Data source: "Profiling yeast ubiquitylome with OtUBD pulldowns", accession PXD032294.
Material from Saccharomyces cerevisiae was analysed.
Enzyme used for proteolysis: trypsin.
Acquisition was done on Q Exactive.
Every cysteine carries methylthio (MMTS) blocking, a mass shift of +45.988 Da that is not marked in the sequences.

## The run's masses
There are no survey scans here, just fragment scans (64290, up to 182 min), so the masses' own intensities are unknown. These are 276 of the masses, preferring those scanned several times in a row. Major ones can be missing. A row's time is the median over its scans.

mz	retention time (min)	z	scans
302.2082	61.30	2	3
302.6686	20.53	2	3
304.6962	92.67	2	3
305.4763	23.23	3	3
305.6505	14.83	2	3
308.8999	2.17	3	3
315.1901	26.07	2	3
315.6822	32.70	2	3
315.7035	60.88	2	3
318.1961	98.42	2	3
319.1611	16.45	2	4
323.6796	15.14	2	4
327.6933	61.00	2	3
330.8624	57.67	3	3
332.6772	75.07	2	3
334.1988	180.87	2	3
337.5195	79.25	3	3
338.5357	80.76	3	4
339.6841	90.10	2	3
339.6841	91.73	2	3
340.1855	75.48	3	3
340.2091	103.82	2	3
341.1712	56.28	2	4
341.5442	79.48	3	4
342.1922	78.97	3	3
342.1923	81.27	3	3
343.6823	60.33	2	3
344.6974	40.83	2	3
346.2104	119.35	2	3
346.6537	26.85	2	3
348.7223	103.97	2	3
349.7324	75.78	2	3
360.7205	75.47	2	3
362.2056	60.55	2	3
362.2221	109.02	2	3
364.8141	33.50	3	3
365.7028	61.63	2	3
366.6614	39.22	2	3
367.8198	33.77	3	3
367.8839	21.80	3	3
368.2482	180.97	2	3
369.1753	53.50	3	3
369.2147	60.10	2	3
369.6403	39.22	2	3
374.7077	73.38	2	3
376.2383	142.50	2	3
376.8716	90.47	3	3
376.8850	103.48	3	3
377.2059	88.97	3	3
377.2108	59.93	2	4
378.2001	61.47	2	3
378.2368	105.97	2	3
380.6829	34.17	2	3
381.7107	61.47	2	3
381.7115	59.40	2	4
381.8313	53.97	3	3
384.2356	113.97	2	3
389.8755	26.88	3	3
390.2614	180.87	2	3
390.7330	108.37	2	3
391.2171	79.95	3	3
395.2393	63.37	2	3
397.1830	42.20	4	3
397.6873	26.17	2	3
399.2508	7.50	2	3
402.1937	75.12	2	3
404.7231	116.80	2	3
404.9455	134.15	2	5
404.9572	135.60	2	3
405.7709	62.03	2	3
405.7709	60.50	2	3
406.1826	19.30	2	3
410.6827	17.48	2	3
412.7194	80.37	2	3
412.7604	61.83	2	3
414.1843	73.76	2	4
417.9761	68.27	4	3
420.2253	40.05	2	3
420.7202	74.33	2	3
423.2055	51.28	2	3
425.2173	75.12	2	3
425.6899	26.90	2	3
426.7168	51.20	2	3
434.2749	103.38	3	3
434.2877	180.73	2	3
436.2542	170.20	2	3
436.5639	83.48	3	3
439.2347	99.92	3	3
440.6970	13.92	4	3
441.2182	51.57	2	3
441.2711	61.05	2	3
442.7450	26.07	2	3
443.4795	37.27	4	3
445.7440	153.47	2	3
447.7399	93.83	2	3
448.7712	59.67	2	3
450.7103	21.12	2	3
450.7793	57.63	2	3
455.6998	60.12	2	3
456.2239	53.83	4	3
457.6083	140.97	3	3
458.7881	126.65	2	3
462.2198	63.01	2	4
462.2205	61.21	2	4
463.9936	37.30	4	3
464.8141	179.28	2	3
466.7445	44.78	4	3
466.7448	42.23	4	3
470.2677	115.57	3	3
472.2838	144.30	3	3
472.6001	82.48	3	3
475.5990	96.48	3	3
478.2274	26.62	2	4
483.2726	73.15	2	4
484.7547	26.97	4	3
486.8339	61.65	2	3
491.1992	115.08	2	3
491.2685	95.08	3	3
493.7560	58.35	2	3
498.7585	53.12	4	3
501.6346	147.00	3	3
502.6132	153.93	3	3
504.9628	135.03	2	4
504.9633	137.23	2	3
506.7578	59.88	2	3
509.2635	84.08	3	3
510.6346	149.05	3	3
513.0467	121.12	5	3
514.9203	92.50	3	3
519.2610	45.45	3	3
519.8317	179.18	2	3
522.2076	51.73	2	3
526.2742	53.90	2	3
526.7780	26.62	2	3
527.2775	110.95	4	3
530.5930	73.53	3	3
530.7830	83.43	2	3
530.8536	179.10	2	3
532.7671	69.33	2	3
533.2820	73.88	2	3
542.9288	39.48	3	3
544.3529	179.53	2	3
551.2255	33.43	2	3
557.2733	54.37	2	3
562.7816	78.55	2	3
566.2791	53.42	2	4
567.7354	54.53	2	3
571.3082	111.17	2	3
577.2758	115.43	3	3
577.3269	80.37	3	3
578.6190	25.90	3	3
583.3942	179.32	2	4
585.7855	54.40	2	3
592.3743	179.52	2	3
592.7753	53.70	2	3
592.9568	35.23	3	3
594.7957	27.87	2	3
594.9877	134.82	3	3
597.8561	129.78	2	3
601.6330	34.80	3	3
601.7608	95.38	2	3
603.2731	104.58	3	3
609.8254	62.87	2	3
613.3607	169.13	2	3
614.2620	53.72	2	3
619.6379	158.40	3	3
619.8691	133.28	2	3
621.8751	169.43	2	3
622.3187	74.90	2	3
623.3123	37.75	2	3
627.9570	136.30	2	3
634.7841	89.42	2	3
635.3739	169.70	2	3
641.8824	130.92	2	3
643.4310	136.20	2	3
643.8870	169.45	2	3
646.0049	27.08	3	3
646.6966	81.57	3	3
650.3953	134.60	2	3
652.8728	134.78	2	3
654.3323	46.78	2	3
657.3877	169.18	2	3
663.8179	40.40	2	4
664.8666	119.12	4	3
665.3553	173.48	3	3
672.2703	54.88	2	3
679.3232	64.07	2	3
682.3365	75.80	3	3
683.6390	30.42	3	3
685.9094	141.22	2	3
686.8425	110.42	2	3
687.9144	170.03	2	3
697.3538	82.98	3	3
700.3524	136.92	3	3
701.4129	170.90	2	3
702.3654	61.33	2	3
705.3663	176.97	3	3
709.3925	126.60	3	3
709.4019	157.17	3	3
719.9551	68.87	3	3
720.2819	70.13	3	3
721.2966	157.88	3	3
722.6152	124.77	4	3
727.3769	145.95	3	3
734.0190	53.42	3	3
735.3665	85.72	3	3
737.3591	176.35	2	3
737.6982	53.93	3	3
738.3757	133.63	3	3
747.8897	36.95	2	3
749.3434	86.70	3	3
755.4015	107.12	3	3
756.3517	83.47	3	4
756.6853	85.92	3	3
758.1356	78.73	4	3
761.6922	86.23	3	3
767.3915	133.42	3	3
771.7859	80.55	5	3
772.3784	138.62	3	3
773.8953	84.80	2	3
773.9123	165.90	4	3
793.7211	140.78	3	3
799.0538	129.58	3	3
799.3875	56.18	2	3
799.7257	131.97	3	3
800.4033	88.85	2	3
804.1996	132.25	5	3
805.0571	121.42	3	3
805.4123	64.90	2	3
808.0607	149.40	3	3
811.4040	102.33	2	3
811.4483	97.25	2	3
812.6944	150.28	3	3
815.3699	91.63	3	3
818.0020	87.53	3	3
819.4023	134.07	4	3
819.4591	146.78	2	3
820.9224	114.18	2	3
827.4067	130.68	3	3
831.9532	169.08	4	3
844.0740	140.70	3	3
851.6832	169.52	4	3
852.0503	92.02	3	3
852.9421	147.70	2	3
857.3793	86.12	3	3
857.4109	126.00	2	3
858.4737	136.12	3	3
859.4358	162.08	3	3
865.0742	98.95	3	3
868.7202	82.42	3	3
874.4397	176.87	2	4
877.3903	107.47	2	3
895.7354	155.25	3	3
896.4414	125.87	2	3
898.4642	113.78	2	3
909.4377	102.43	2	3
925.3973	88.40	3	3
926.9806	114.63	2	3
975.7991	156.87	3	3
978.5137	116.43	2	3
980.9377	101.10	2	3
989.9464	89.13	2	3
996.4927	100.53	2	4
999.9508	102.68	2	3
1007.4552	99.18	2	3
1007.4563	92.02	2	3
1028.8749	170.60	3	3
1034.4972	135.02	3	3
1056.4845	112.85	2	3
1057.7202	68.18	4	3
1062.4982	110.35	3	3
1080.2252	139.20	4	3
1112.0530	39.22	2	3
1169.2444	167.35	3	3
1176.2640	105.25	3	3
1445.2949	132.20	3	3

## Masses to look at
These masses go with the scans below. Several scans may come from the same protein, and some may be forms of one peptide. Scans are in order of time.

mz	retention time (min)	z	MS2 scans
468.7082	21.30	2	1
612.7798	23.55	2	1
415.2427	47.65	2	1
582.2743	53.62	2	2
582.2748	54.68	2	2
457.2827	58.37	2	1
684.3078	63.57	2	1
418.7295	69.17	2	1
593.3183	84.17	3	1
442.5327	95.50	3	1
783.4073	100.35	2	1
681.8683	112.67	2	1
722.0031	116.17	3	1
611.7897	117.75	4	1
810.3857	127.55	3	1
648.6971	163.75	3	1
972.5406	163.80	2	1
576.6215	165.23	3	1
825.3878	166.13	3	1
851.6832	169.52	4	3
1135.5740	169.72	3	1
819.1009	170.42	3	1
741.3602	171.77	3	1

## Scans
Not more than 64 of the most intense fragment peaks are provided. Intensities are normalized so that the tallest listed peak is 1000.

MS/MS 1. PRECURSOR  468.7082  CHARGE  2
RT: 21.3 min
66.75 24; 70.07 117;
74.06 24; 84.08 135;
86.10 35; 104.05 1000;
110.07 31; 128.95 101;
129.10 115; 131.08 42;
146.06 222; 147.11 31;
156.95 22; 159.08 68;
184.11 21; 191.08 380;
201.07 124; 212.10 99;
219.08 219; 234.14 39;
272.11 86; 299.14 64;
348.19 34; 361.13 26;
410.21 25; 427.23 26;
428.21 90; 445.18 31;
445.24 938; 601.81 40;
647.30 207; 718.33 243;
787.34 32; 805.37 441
Assigned peaks:
147.11 → y1+
234.14 → y2+
348.19 → y3+
445.24 → y4+
647.30 → y6+
718.33 → y7+
805.37 → y8+
219.08 → b2+
129.10 → y1-H2O+
427.23 → y4-H2O+
428.21 → y4-NH3+
201.07 → b2-H2O+
272.11 → b3-H2O+
191.08 → a2+
131.08 → internal SA-CO
159.08 → internal SA
184.11 → internal PN-CO
212.10 → internal PN
299.14 → internal PNS
361.13 → internal SASD
70.07 → imm. P
84.08 → imm. K-NH3
104.05 → imm. M
Matches:
* MSASDPNSK [secure]

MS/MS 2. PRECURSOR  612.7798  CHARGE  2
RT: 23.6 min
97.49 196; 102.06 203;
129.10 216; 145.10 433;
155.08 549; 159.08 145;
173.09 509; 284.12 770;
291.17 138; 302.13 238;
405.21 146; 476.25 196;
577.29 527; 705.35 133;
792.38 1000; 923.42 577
Assigned peaks:
291.17 → y3+
405.21 → y4+
476.25 → y5+
577.29 → y6+
705.35 → y7+
792.38 → y8+
923.42 → y9+
173.09 → b2+
302.13 → b3+
129.10 → y1-H2O+
155.08 → b2-H2O+
284.12 → b3-H2O+
145.10 → a2+
102.06 → imm. E
Matches:
* ATEMSQTANSGK [secure]

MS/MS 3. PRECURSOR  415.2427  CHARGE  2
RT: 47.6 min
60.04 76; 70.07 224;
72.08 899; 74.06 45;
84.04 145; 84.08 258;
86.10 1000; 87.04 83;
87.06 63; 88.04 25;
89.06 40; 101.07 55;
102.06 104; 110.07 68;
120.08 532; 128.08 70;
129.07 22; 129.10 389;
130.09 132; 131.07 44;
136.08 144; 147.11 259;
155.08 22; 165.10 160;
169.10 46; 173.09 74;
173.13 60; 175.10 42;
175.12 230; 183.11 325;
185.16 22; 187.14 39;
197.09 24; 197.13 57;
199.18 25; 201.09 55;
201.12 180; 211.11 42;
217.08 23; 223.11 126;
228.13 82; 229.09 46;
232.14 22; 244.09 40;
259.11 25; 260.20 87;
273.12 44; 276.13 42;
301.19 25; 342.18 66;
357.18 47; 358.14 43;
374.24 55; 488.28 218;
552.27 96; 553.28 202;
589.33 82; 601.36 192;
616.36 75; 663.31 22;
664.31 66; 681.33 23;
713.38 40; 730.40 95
Assigned peaks:
147.11 → y1+
260.20 → y2+
374.24 → y3+
488.28 → y4+
601.36 → y5+
301.19 → y5++
129.10 → y1-H2O+
130.09 → y1-NH3+
211.11 → b2-H2O+
552.27 → b5-H2O+
102.06 → a1+
201.12 → a2+
228.13 → internal LN
229.09 → internal NN
342.18 → internal LNN
72.08 → imm. V
84.04 → imm. E-H2O
84.08 → imm. K-NH3
86.10 → imm. L/I
87.06 → imm. N
Matches:
* EVLNNIK [secure]

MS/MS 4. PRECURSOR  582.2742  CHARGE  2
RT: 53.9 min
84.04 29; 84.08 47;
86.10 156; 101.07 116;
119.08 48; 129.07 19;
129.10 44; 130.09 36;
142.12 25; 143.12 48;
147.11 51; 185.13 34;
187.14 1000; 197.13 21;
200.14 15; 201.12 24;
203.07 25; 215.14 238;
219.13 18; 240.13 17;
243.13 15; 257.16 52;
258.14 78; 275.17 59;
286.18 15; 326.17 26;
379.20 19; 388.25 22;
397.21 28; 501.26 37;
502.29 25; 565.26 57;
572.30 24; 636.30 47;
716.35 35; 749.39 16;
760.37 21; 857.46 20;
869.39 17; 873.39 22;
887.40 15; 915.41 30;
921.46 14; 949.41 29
Assigned peaks:
147.11 → y1+
397.21 → y3+
949.41 → y8+
215.14 → b2+
129.10 → y1-H2O+
130.09 → y1-NH3+
379.20 → y3-H2O+
197.13 → b2-H2O+
187.14 → a2+
201.12 → internal LS
240.13 → internal LSG-H2O
258.14 → internal LSG
84.08 → imm. K-NH3
86.10 → imm. L/I
Matches:
* TLSGFM[Oxidation]NYSK [probable]

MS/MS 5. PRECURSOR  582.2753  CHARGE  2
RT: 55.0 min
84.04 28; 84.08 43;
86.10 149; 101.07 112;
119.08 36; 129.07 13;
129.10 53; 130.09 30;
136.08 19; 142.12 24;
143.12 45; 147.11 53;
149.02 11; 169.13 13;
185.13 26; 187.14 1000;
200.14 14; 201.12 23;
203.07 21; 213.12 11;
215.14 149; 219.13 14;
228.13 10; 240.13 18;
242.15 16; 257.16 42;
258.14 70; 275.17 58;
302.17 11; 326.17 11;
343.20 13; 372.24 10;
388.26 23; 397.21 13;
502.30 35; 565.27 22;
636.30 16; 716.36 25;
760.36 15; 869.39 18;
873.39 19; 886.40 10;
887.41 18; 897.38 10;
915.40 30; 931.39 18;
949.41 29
Same precursor as scan 4. The peaks in common include that scan's b2+, y1+, y3+ and y8+.
Assigned peaks:
147.11 → y1+
397.21 → y3+
949.41 → y8+
215.14 → b2+
302.17 → b3+
129.10 → y1-H2O+
130.09 → y1-NH3+
931.39 → y8-H2O+
187.14 → a2+
201.12 → internal LS
240.13 → internal LSG-H2O
258.14 → internal LSG
84.08 → imm. K-NH3
86.10 → imm. L/I
136.08 → imm. Y
Matches:
* TLSGFM[Oxidation]NYSK [probable]

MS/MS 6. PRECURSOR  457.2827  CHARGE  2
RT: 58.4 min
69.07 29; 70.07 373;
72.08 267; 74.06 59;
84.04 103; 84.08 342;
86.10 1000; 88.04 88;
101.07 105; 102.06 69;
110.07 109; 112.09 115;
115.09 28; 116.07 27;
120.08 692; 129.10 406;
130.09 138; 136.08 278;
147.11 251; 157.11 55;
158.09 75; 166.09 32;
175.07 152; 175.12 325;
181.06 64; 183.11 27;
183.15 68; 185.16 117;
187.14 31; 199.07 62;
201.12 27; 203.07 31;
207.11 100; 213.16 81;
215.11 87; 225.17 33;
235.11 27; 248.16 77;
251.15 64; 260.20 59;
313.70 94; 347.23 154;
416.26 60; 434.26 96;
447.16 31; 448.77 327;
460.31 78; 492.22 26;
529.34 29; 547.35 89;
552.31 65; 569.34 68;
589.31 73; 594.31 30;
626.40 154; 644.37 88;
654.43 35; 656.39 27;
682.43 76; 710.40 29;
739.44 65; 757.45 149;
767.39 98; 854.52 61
Assigned peaks:
175.12 → y1+
644.37 → y6+
757.45 → y7+
569.34 → b5+
682.43 → b6+
739.44 → b7+
157.11 → y1-H2O+
158.09 → y1-NH3+
215.11 → y2-NH3+
552.31 → b5-NH3+
654.43 → a6+
448.77 → precursor-NH3++
84.04 → imm. E-H2O
86.10 → imm. L/I
102.06 → imm. E
112.09 → imm. R-NH3
Matches:
* RLGELIGR [secure]

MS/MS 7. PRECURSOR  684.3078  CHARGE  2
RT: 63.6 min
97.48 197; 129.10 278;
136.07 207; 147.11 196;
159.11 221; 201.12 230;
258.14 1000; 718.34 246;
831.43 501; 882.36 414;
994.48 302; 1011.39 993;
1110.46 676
Assigned peaks:
882.36 → y7+
1011.39 → y8+
1110.46 → y9+
258.14 → b3+
Matches:
* SGIVEN[Deamidated]DFENRS [outside chance]
* SGIVENDFEN[Deamidated]RS [outside chance]
The peaks do not settle the modification site.

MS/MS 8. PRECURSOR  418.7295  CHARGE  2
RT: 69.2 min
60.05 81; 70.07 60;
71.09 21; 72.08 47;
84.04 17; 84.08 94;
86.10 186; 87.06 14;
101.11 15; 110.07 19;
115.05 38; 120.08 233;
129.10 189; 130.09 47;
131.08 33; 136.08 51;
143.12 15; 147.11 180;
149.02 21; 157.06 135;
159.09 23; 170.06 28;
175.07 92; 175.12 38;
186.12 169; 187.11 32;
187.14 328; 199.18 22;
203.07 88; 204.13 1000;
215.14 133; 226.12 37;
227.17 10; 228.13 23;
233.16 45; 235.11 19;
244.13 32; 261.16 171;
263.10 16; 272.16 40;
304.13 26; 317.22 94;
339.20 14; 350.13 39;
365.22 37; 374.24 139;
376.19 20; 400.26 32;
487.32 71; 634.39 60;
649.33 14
Assigned peaks:
147.11 → y1+
261.16 → y2+
374.24 → y3+
487.32 → y4+
634.39 → y5+
203.07 → b2+
350.13 → b3+
129.10 → y1-H2O+
130.09 → y1-NH3+
244.13 → y2-NH3+
60.05 → a1+
175.07 → a2+
376.19 → internal DFL
84.08 → imm. K-NH3
86.10 → imm. L/I
87.06 → imm. N
101.11 → imm. K
120.08 → imm. F
Matches:
* SDFLINK [secure]

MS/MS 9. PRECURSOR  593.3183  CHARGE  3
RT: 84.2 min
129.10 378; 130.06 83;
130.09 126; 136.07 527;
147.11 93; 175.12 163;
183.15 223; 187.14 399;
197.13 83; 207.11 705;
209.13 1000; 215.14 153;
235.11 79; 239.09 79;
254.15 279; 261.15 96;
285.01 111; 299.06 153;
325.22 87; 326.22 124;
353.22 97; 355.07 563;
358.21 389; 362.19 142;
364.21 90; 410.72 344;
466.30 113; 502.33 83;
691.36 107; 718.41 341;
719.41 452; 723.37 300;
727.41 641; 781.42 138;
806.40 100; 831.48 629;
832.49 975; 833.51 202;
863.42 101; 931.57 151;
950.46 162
Assigned peaks:
147.11 → y1+
261.15 → y3+
727.41 → y8+
364.21 → y8++
723.37 → b6+
362.19 → b6++
410.72 → b7++
129.10 → y1-H2O+
130.09 → y1-NH3+
Matches:
* RAHLMNPMVPGLAQGGK as its M+1 isotope [probable]

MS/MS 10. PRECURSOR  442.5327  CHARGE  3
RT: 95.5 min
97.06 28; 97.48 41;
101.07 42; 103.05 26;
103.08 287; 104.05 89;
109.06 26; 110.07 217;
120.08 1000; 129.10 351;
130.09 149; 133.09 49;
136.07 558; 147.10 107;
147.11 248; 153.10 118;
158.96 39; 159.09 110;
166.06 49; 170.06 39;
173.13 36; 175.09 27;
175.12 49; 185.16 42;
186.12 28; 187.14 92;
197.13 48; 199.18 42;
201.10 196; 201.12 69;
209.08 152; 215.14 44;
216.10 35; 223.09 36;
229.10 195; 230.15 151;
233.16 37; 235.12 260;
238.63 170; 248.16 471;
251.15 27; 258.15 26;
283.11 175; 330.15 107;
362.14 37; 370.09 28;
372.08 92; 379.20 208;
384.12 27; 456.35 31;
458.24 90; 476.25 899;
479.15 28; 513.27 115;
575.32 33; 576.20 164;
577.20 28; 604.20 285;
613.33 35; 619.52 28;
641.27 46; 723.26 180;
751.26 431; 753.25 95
Assigned peaks:
147.11 → y1+
248.16 → y2+
379.20 → y3+
476.25 → y4+
238.63 → y4++
575.32 → y5+
235.12 → b2+
384.12 → b3+
604.20 → b5+
751.26 → b6+
129.10 → y1-H2O+
130.09 → y1-NH3+
230.15 → y2-H2O+
458.24 → y4-H2O+
576.20 → a5+
197.13 → internal VP
201.10 → internal PM-CO
229.10 → internal PM
330.15 → internal PMT
370.09 → internal CGY
104.05 → imm. M
110.07 → imm. H
120.08 → imm. F
136.07 → imm. Y
Matches:
* PHCGYFVPMTK [secure]

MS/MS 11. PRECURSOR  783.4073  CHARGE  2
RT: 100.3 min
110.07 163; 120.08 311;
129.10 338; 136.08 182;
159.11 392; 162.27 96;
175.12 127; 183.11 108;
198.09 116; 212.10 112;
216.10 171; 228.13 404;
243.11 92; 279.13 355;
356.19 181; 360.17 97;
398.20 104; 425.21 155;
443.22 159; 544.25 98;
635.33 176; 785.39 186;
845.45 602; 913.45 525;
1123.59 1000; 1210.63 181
Assigned peaks:
279.13 → y2+
544.25 → y5+
785.39 → y8+
913.45 → y10+
1123.59 → y12+
1210.63 → y13+
228.13 → b2+
356.19 → b3+
443.22 → b4+
425.21 → b4-H2O+
635.33 → b14-H2O++
198.09 → internal QS-H2O
216.10 → internal QS
243.11 → internal NQ
110.07 → imm. H
136.08 → imm. Y
Matches:
* LNQSPLGAGALAGHPY [probable]

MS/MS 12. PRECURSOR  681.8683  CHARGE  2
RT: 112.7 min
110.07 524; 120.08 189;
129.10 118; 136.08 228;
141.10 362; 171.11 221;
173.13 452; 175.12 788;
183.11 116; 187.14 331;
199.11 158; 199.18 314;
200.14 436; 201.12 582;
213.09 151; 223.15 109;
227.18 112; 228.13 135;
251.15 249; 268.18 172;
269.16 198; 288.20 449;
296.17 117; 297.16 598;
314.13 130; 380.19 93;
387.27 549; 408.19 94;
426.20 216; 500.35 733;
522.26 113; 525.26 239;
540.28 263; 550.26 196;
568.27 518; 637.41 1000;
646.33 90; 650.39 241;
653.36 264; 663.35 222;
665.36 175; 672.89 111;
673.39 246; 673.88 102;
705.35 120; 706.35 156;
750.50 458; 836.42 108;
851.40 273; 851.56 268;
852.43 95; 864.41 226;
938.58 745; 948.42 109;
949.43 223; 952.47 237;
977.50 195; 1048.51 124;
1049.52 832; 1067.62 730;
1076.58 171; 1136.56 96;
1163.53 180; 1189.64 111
Assigned peaks:
175.12 → y1+
665.36 → y5+
952.47 → y8+
1049.52 → y9+
525.26 → y9++
201.12 → b2+
183.11 → b2-H2O+
173.13 → a2+
136.08 → imm. Y
Matches:
* SLLPTGEYIVDR [probable]

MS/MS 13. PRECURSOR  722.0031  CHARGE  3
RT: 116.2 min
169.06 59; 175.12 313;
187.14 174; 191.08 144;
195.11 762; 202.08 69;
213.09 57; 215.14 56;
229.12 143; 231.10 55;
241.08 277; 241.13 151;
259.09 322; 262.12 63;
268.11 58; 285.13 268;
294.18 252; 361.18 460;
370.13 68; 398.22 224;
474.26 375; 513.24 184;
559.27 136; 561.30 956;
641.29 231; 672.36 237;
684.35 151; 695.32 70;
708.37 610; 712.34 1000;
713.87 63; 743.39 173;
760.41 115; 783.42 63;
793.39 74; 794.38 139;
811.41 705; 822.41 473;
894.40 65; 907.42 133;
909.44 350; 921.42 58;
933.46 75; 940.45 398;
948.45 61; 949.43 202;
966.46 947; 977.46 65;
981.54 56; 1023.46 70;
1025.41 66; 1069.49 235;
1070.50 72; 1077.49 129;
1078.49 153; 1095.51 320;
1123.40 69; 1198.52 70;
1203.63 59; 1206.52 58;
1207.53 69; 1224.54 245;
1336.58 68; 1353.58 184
Assigned peaks:
175.12 → y1+
361.18 → y3+
474.26 → y4+
561.30 → y5+
708.37 → y6+
822.41 → y7+
909.44 → y8+
966.46 → y9+
1095.51 → y10+
1224.54 → y11+
1353.58 → y12+
285.13 → b2+
398.22 → b3+
513.24 → b4+
641.29 → b5+
712.34 → b6+
811.41 → b7+
940.45 → b8+
1069.49 → b9+
948.45 → y9-H2O+
949.43 → y9-NH3+
1077.49 → y10-H2O+
1206.52 → y11-H2O+
794.38 → b7-NH3+
684.35 → a6+
202.08 → internal SN
229.12 → internal LD
231.10 → internal EE-CO
241.08 → internal EE-H2O
259.09 → internal EE
262.12 → internal NF
1078.49 → y10-H2O+ isotope
1207.53 → y11-H2O+ isotope
Matches:
* FHLDQAVEEEGSNFSLGER [secure]

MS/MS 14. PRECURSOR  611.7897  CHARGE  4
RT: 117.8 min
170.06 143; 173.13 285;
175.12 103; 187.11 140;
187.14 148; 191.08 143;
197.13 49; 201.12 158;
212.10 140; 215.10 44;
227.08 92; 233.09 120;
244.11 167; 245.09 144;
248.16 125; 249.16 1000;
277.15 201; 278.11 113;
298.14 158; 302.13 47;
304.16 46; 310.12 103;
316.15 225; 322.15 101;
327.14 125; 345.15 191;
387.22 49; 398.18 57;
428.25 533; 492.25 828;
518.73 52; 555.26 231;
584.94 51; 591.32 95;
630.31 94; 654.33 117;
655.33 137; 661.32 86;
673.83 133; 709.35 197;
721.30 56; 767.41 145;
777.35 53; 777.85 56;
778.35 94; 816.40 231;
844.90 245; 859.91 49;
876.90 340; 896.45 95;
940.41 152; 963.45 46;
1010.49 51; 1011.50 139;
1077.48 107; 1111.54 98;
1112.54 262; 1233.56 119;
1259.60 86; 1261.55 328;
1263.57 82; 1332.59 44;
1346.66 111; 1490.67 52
Assigned peaks:
248.16 → y2+
492.25 → y4+
591.32 → y5+
777.85 → y13++
876.90 → y15++
584.94 → y15+++
277.15 → b2+
428.25 → y4-CH4SO+
844.90 → y15-CH4SO++
249.16 → a2+
327.14 → internal WGT-H2O
345.15 → internal WGT
778.35 → y13++ isotope
Matches:
* LYWGTAPTGRPHCGYFVPM[Oxidation]TK [probable]
Probable co-eluting peptide: LSDVASFTNELVNHER (3+), giving y1+ 175.12, b2+ 201.12, y2+ 304.16, b3+ 316.15, y4+ 555.26, y5+ 654.33, y6+ 767.41, y9+ 1111.54

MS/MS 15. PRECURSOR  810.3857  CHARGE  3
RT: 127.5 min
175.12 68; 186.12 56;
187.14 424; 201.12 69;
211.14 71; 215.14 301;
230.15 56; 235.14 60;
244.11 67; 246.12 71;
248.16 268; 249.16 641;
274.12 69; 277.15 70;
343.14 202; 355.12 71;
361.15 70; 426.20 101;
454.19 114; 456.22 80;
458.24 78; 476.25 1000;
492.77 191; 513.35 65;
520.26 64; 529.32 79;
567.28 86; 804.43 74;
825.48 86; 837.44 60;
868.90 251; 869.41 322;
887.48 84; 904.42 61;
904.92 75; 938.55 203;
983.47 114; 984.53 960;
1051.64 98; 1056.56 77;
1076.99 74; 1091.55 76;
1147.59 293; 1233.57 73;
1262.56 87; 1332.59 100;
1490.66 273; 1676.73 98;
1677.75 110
Assigned peaks:
248.16 → y2+
476.25 → y4+
868.90 → y15++
904.42 → y16++
983.47 → y18++
277.15 → b2+
520.26 → b4+
230.15 → y2-H2O+
458.24 → y4-H2O+
249.16 → a2+
869.41 → y15++ isotope
904.92 → y16++ isotope
Matches:
* LYWGTAPTGRPHCGYFVPMTK as its M+1 isotope [probable]

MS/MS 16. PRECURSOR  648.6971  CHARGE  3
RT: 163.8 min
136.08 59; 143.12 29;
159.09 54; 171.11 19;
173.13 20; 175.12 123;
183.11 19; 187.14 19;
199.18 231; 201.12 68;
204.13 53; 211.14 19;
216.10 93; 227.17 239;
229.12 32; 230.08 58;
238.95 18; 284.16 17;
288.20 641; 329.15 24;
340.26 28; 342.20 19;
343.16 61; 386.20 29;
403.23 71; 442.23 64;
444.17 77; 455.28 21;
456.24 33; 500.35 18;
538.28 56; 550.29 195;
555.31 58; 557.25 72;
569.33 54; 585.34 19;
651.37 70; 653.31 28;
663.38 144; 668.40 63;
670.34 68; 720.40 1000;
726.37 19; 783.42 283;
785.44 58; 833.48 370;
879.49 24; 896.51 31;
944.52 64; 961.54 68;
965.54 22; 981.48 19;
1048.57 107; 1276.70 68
Assigned peaks:
175.12 → y1+
288.20 → y2+
403.23 → y3+
550.29 → y4+
663.38 → y5+
720.40 → y6+
833.48 → y7+
961.54 → y8+
1048.57 → y9+
227.17 → b2+
340.26 → b3+
455.28 → b4+
569.33 → b5+
668.40 → b6+
783.42 → b7+
896.51 → b8+
386.20 → y3-NH3+
944.52 → y8-NH3+
651.37 → b6-NH3+
199.18 → a2+
143.12 → internal LG-CO
171.11 → internal LG
173.13 → internal IS-CO
183.11 → internal IS-H2O
201.12 → internal IS
216.10 → internal SQ
229.12 → internal ID
230.08 → internal DN
329.15 → internal DNV
342.20 → internal LID
343.16 → internal IDN
442.23 → internal IDNV
444.17 → internal DNVD
456.24 → internal LIDN
Matches:
* ILIDNVDISQLGLFDLR [secure]

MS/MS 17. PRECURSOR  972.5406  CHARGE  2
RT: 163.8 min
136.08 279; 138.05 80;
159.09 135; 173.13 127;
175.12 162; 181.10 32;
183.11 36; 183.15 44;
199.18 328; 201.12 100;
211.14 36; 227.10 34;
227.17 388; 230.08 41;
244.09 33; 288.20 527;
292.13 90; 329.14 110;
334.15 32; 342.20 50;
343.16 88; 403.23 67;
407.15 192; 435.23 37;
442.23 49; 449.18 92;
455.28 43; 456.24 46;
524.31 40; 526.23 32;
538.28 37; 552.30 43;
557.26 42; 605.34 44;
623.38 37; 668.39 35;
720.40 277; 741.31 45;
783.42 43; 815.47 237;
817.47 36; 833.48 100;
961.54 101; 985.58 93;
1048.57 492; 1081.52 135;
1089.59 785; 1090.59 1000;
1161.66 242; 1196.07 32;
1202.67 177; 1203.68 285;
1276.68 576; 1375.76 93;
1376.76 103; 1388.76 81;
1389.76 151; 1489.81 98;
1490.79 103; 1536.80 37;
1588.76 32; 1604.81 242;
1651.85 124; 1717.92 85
The same neutral mass as scan 16, in a different charge state and at about the same time. The peaks in common include that scan's b7+, y1+, y2+, y3+, y6+, y7+, y8+ and y9+.
Assigned peaks:
175.12 → y1+
288.20 → y2+
403.23 → y3+
720.40 → y6+
833.48 → y7+
961.54 → y8+
1048.57 → y9+
1161.66 → y10+
1276.68 → y11+
1375.76 → y12+
1489.81 → y13+
1604.81 → y14+
1717.92 → y15+
227.17 → b2+
455.28 → b4+
668.39 → b6+
783.42 → b7+
815.47 → y7-H2O+
552.30 → b5-NH3+
199.18 → a2+
173.13 → internal IS-CO
183.11 → internal IS-H2O
201.12 → internal IS
230.08 → internal DN
329.14 → internal DNV
342.20 → internal LID
343.16 → internal IDN
442.23 → internal IDNV
456.24 → internal LIDN
1376.76 → y12+ isotope
Matches:
* ILIDNVDISQLGLFDLR [secure]

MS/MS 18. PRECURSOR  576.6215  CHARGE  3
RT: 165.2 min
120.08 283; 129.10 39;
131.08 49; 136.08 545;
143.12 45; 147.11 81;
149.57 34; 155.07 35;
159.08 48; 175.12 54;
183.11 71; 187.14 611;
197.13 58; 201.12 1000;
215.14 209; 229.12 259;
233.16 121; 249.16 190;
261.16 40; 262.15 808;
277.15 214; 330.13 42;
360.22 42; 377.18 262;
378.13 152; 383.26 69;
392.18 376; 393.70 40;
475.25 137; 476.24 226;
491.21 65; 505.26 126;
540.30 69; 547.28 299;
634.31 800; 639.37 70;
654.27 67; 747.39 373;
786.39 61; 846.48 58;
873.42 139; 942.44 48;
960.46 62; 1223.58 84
Assigned peaks:
175.12 → y1+
262.15 → y2+
377.18 → y3+
476.24 → y4+
547.28 → y5+
634.31 → y6+
747.39 → y7+
1223.58 → y11+
229.12 → b2+
392.18 → b3+
505.26 → b4+
201.12 → a2+
131.08 → internal SA-CO
159.08 → internal SA
233.16 → internal LF-CO
249.16 → internal IY-CO
261.16 → internal LF
277.15 → internal IY
330.13 → internal DDV
378.13 → internal FDD
491.21 → internal LFDD
120.08 → imm. F
136.08 → imm. Y
Matches:
* DIYLFDDVLSAVDSR [secure]

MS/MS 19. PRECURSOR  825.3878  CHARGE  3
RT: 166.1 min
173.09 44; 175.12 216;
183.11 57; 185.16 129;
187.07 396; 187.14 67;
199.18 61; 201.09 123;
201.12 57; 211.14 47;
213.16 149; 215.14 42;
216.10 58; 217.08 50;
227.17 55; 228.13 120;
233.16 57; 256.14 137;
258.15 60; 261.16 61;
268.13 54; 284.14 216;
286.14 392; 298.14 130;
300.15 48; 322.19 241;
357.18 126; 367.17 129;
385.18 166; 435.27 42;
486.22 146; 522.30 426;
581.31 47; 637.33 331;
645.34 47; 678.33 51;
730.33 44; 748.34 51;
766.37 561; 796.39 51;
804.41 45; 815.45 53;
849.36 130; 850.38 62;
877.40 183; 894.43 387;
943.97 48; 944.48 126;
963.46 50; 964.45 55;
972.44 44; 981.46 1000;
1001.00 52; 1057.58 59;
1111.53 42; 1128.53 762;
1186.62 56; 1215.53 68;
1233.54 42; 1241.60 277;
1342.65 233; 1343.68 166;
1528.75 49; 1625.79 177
Assigned peaks:
175.12 → y1+
322.19 → y2+
435.27 → y3+
522.30 → y4+
637.33 → y5+
766.37 → y6+
894.43 → y7+
981.46 → y8+
1128.53 → y9+
1241.60 → y10+
1342.65 → y11+
1528.75 → y12+
1625.79 → y13+
187.07 → b2+
286.14 → b3+
357.18 → b4+
486.22 → b5+
849.36 → b8+
1233.54 → b11+
877.40 → y7-NH3+
963.46 → y8-H2O+
268.13 → b3-H2O+
1215.53 → b11-H2O+
258.15 → a3+
173.09 → internal AE-CO
183.11 → internal SI-H2O
187.14 → internal TL-CO
201.09 → internal AE
201.12 → internal SI
215.14 → internal TL
216.10 → internal SQ
217.08 → internal DT
233.16 → internal LF-CO
256.14 → internal PW-CO
261.16 → internal LF
284.14 → internal PW
300.15 → internal EVA
367.17 → internal TPW-H2O
385.18 → internal TPW
645.34 → internal PWTLF
Matches:
* GEVAEFDTPWTLFSQEDSIFR [secure]

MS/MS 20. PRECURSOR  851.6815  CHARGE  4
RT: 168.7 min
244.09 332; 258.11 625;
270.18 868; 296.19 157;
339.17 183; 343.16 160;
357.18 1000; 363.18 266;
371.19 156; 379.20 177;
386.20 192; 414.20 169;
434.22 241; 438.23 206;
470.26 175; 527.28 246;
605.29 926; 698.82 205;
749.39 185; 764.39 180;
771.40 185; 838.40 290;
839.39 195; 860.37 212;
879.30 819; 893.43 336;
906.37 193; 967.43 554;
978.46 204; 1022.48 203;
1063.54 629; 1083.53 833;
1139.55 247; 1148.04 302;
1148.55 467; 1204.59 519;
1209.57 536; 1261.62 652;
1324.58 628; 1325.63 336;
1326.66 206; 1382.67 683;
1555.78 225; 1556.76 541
Assigned peaks:
363.18 → y3+
434.22 → y4+
838.40 → y7+
967.43 → y8+
1209.57 → y10+
605.29 → y10++
1324.58 → y11+
978.46 → y16++
1083.53 → y18++
1148.04 → y19++
1204.59 → y20++
1325.63 → y22++
1382.67 → y23++
270.18 → b3+
527.28 → b6+
1139.55 → y19-NH3++
438.23 → b5-H2O+
1555.78 → b28-H2O++
244.09 → internal NE
258.11 → internal QE
339.17 → internal INE-H2O
343.16 → internal GVAD
357.18 → internal INE
371.19 → internal ADAI
414.20 → internal DAIN
470.26 → internal INEL
1148.55 → y19++ isotope
Matches:
* IGVADAINELLEPIRQEFADNKEFQEASEK [probable]

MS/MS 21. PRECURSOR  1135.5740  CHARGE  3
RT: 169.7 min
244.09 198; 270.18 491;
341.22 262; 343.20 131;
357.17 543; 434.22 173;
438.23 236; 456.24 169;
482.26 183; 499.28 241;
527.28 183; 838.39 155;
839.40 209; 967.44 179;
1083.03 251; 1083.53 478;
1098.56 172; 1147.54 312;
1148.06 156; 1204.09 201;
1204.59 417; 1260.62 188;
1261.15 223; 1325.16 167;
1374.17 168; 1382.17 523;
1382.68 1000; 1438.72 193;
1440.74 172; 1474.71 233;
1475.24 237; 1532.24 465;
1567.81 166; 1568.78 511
Assigned peaks:
434.22 → y4+
838.39 → y7+
967.44 → y8+
1083.53 → y18++
1148.06 → y19++
1204.59 → y20++
1261.15 → y21++
1382.68 → y23++
1474.71 → y25++
1532.24 → y26++
270.18 → b3+
341.22 → b4+
456.24 → b5+
527.28 → b6+
1374.17 → y23-NH3++
438.23 → b5-H2O+
499.28 → a6+
244.09 → internal NE
357.17 → internal INE
839.40 → y7+ isotope
Matches:
* IGVADAINELLEPIRQEFADNKEFQEASEK as its M+1 isotope [probable]

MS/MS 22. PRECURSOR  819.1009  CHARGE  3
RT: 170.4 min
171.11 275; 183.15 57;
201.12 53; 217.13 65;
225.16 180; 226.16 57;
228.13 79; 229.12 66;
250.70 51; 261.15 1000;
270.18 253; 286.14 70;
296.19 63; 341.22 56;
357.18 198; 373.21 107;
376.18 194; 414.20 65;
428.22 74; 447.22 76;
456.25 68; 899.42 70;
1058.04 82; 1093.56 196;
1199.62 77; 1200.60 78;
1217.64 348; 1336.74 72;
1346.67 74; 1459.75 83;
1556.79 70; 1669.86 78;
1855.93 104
Assigned peaks:
261.15 → y2+
376.18 → y3+
447.22 → y4+
1217.64 → y10+
1346.67 → y11+
1459.75 → y12+
1058.04 → y18++
1093.56 → y19++
171.11 → b2+
270.18 → b3+
341.22 → b4+
456.25 → b5+
1199.62 → y10-H2O+
1200.60 → y10-NH3+
228.13 → internal IN
286.14 → internal VAD
357.18 → internal INE
414.20 → internal DAIN
428.22 → internal AINE
Matches:
* IGVADAINELLEPIRQEFADNK [probable]

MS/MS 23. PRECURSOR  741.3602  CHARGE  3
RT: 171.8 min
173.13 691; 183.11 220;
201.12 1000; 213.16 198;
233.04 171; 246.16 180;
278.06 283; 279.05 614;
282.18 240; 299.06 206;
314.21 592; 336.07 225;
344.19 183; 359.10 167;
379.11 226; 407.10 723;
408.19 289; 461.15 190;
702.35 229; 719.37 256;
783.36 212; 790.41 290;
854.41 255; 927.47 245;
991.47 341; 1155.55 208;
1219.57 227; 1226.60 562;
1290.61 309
Assigned peaks:
408.19 → y3+
783.36 → y6+
854.41 → y7+
991.47 → y8+
1219.57 → y10+
1290.61 → y11+
702.35 → y12++
278.06 → b3+
407.10 → b4+
344.19 → y3-CH4SO+
719.37 → y6-CH4SO+
790.41 → y7-CH4SO+
379.11 → a4+
314.21 → internal TVL
336.07 → internal GCE
Matches:
* AGCEVTVLLADLHAFLDNM[Oxidation]K [probable]

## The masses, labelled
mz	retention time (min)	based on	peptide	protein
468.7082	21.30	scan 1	MSASDPNSK	TYS1
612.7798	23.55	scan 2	ATEMSQTANSGK	YOR1
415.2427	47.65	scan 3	EVLNNIK	YOR1
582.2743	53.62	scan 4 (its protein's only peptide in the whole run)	TLSGFM[Oxidation]NYSK	FKS3 (rests on one peptide)
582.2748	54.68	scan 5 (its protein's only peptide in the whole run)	TLSGFM[Oxidation]NYSK	FKS3 (rests on one peptide)
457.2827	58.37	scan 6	RLGELIGR	ARG4
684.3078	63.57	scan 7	SGIVEN[Deamidated]DFENRS (only a guess)	YOR1, if the peptide is right
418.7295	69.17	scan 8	SDFLINK	YOR1
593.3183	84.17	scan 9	RAHLMNPMVPGLAQGGK as its M+1 isotope	TYS1
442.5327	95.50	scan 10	PHCGYFVPMTK	TYS1
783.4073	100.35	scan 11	LNQSPLGAGALAGHPY	ARG4
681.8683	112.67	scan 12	SLLPTGEYIVDR	YOR1
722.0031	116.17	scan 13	FHLDQAVEEEGSNFSLGER	YOR1
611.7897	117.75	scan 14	LYWGTAPTGRPHCGYFVPM[Oxidation]TK	TYS1
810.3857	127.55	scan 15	LYWGTAPTGRPHCGYFVPMTK as its M+1 isotope	TYS1
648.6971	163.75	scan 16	ILIDNVDISQLGLFDLR	YOR1
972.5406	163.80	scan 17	ILIDNVDISQLGLFDLR	YOR1
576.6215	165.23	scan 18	DIYLFDDVLSAVDSR	YOR1
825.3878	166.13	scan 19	GEVAEFDTPWTLFSQEDSIFR	YOR1
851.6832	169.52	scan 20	IGVADAINELLEPIRQEFADNKEFQEASEK	TYS1 (or a close relative)
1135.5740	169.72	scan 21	IGVADAINELLEPIRQEFADNKEFQEASEK as its M+1 isotope	TYS1 (or a close relative)
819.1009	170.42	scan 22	IGVADAINELLEPIRQEFADNK	TYS1 (or a close relative)
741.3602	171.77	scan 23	AGCEVTVLLADLHAFLDNM[Oxidation]K	TYS1

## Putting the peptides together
- Scans 1, 9, 10, 14, 15, 20, 21, 22 and 23: 7 peptides of Tyrosine--tRNA ligase, cytoplasmic (TYS1, P36421). These scans cover residues 42-62, 69-88, 211-236 and 324-353 of its 394 residues. 2 of the peptides could also come from a close relative.
- Scans 2, 3, 8, 12, 13, 16, 17, 18 and 19: 8 peptides of Oligomycin resistance ATP-dependent permease YOR1 (YOR1, P53049). These scans cover residues 49-60, 393-399, 729-743, 847-858, 1097-1103, 1271-1287, 1354-1372 and 1440-1460 of its 1477 residues. Scan 7 may belong here too.
- Scans 6 and 11: 2 peptides of Argininosuccinate lyase (ARG4, P04076). These scans cover residues 95-102 and 196-211 of its 463 residues.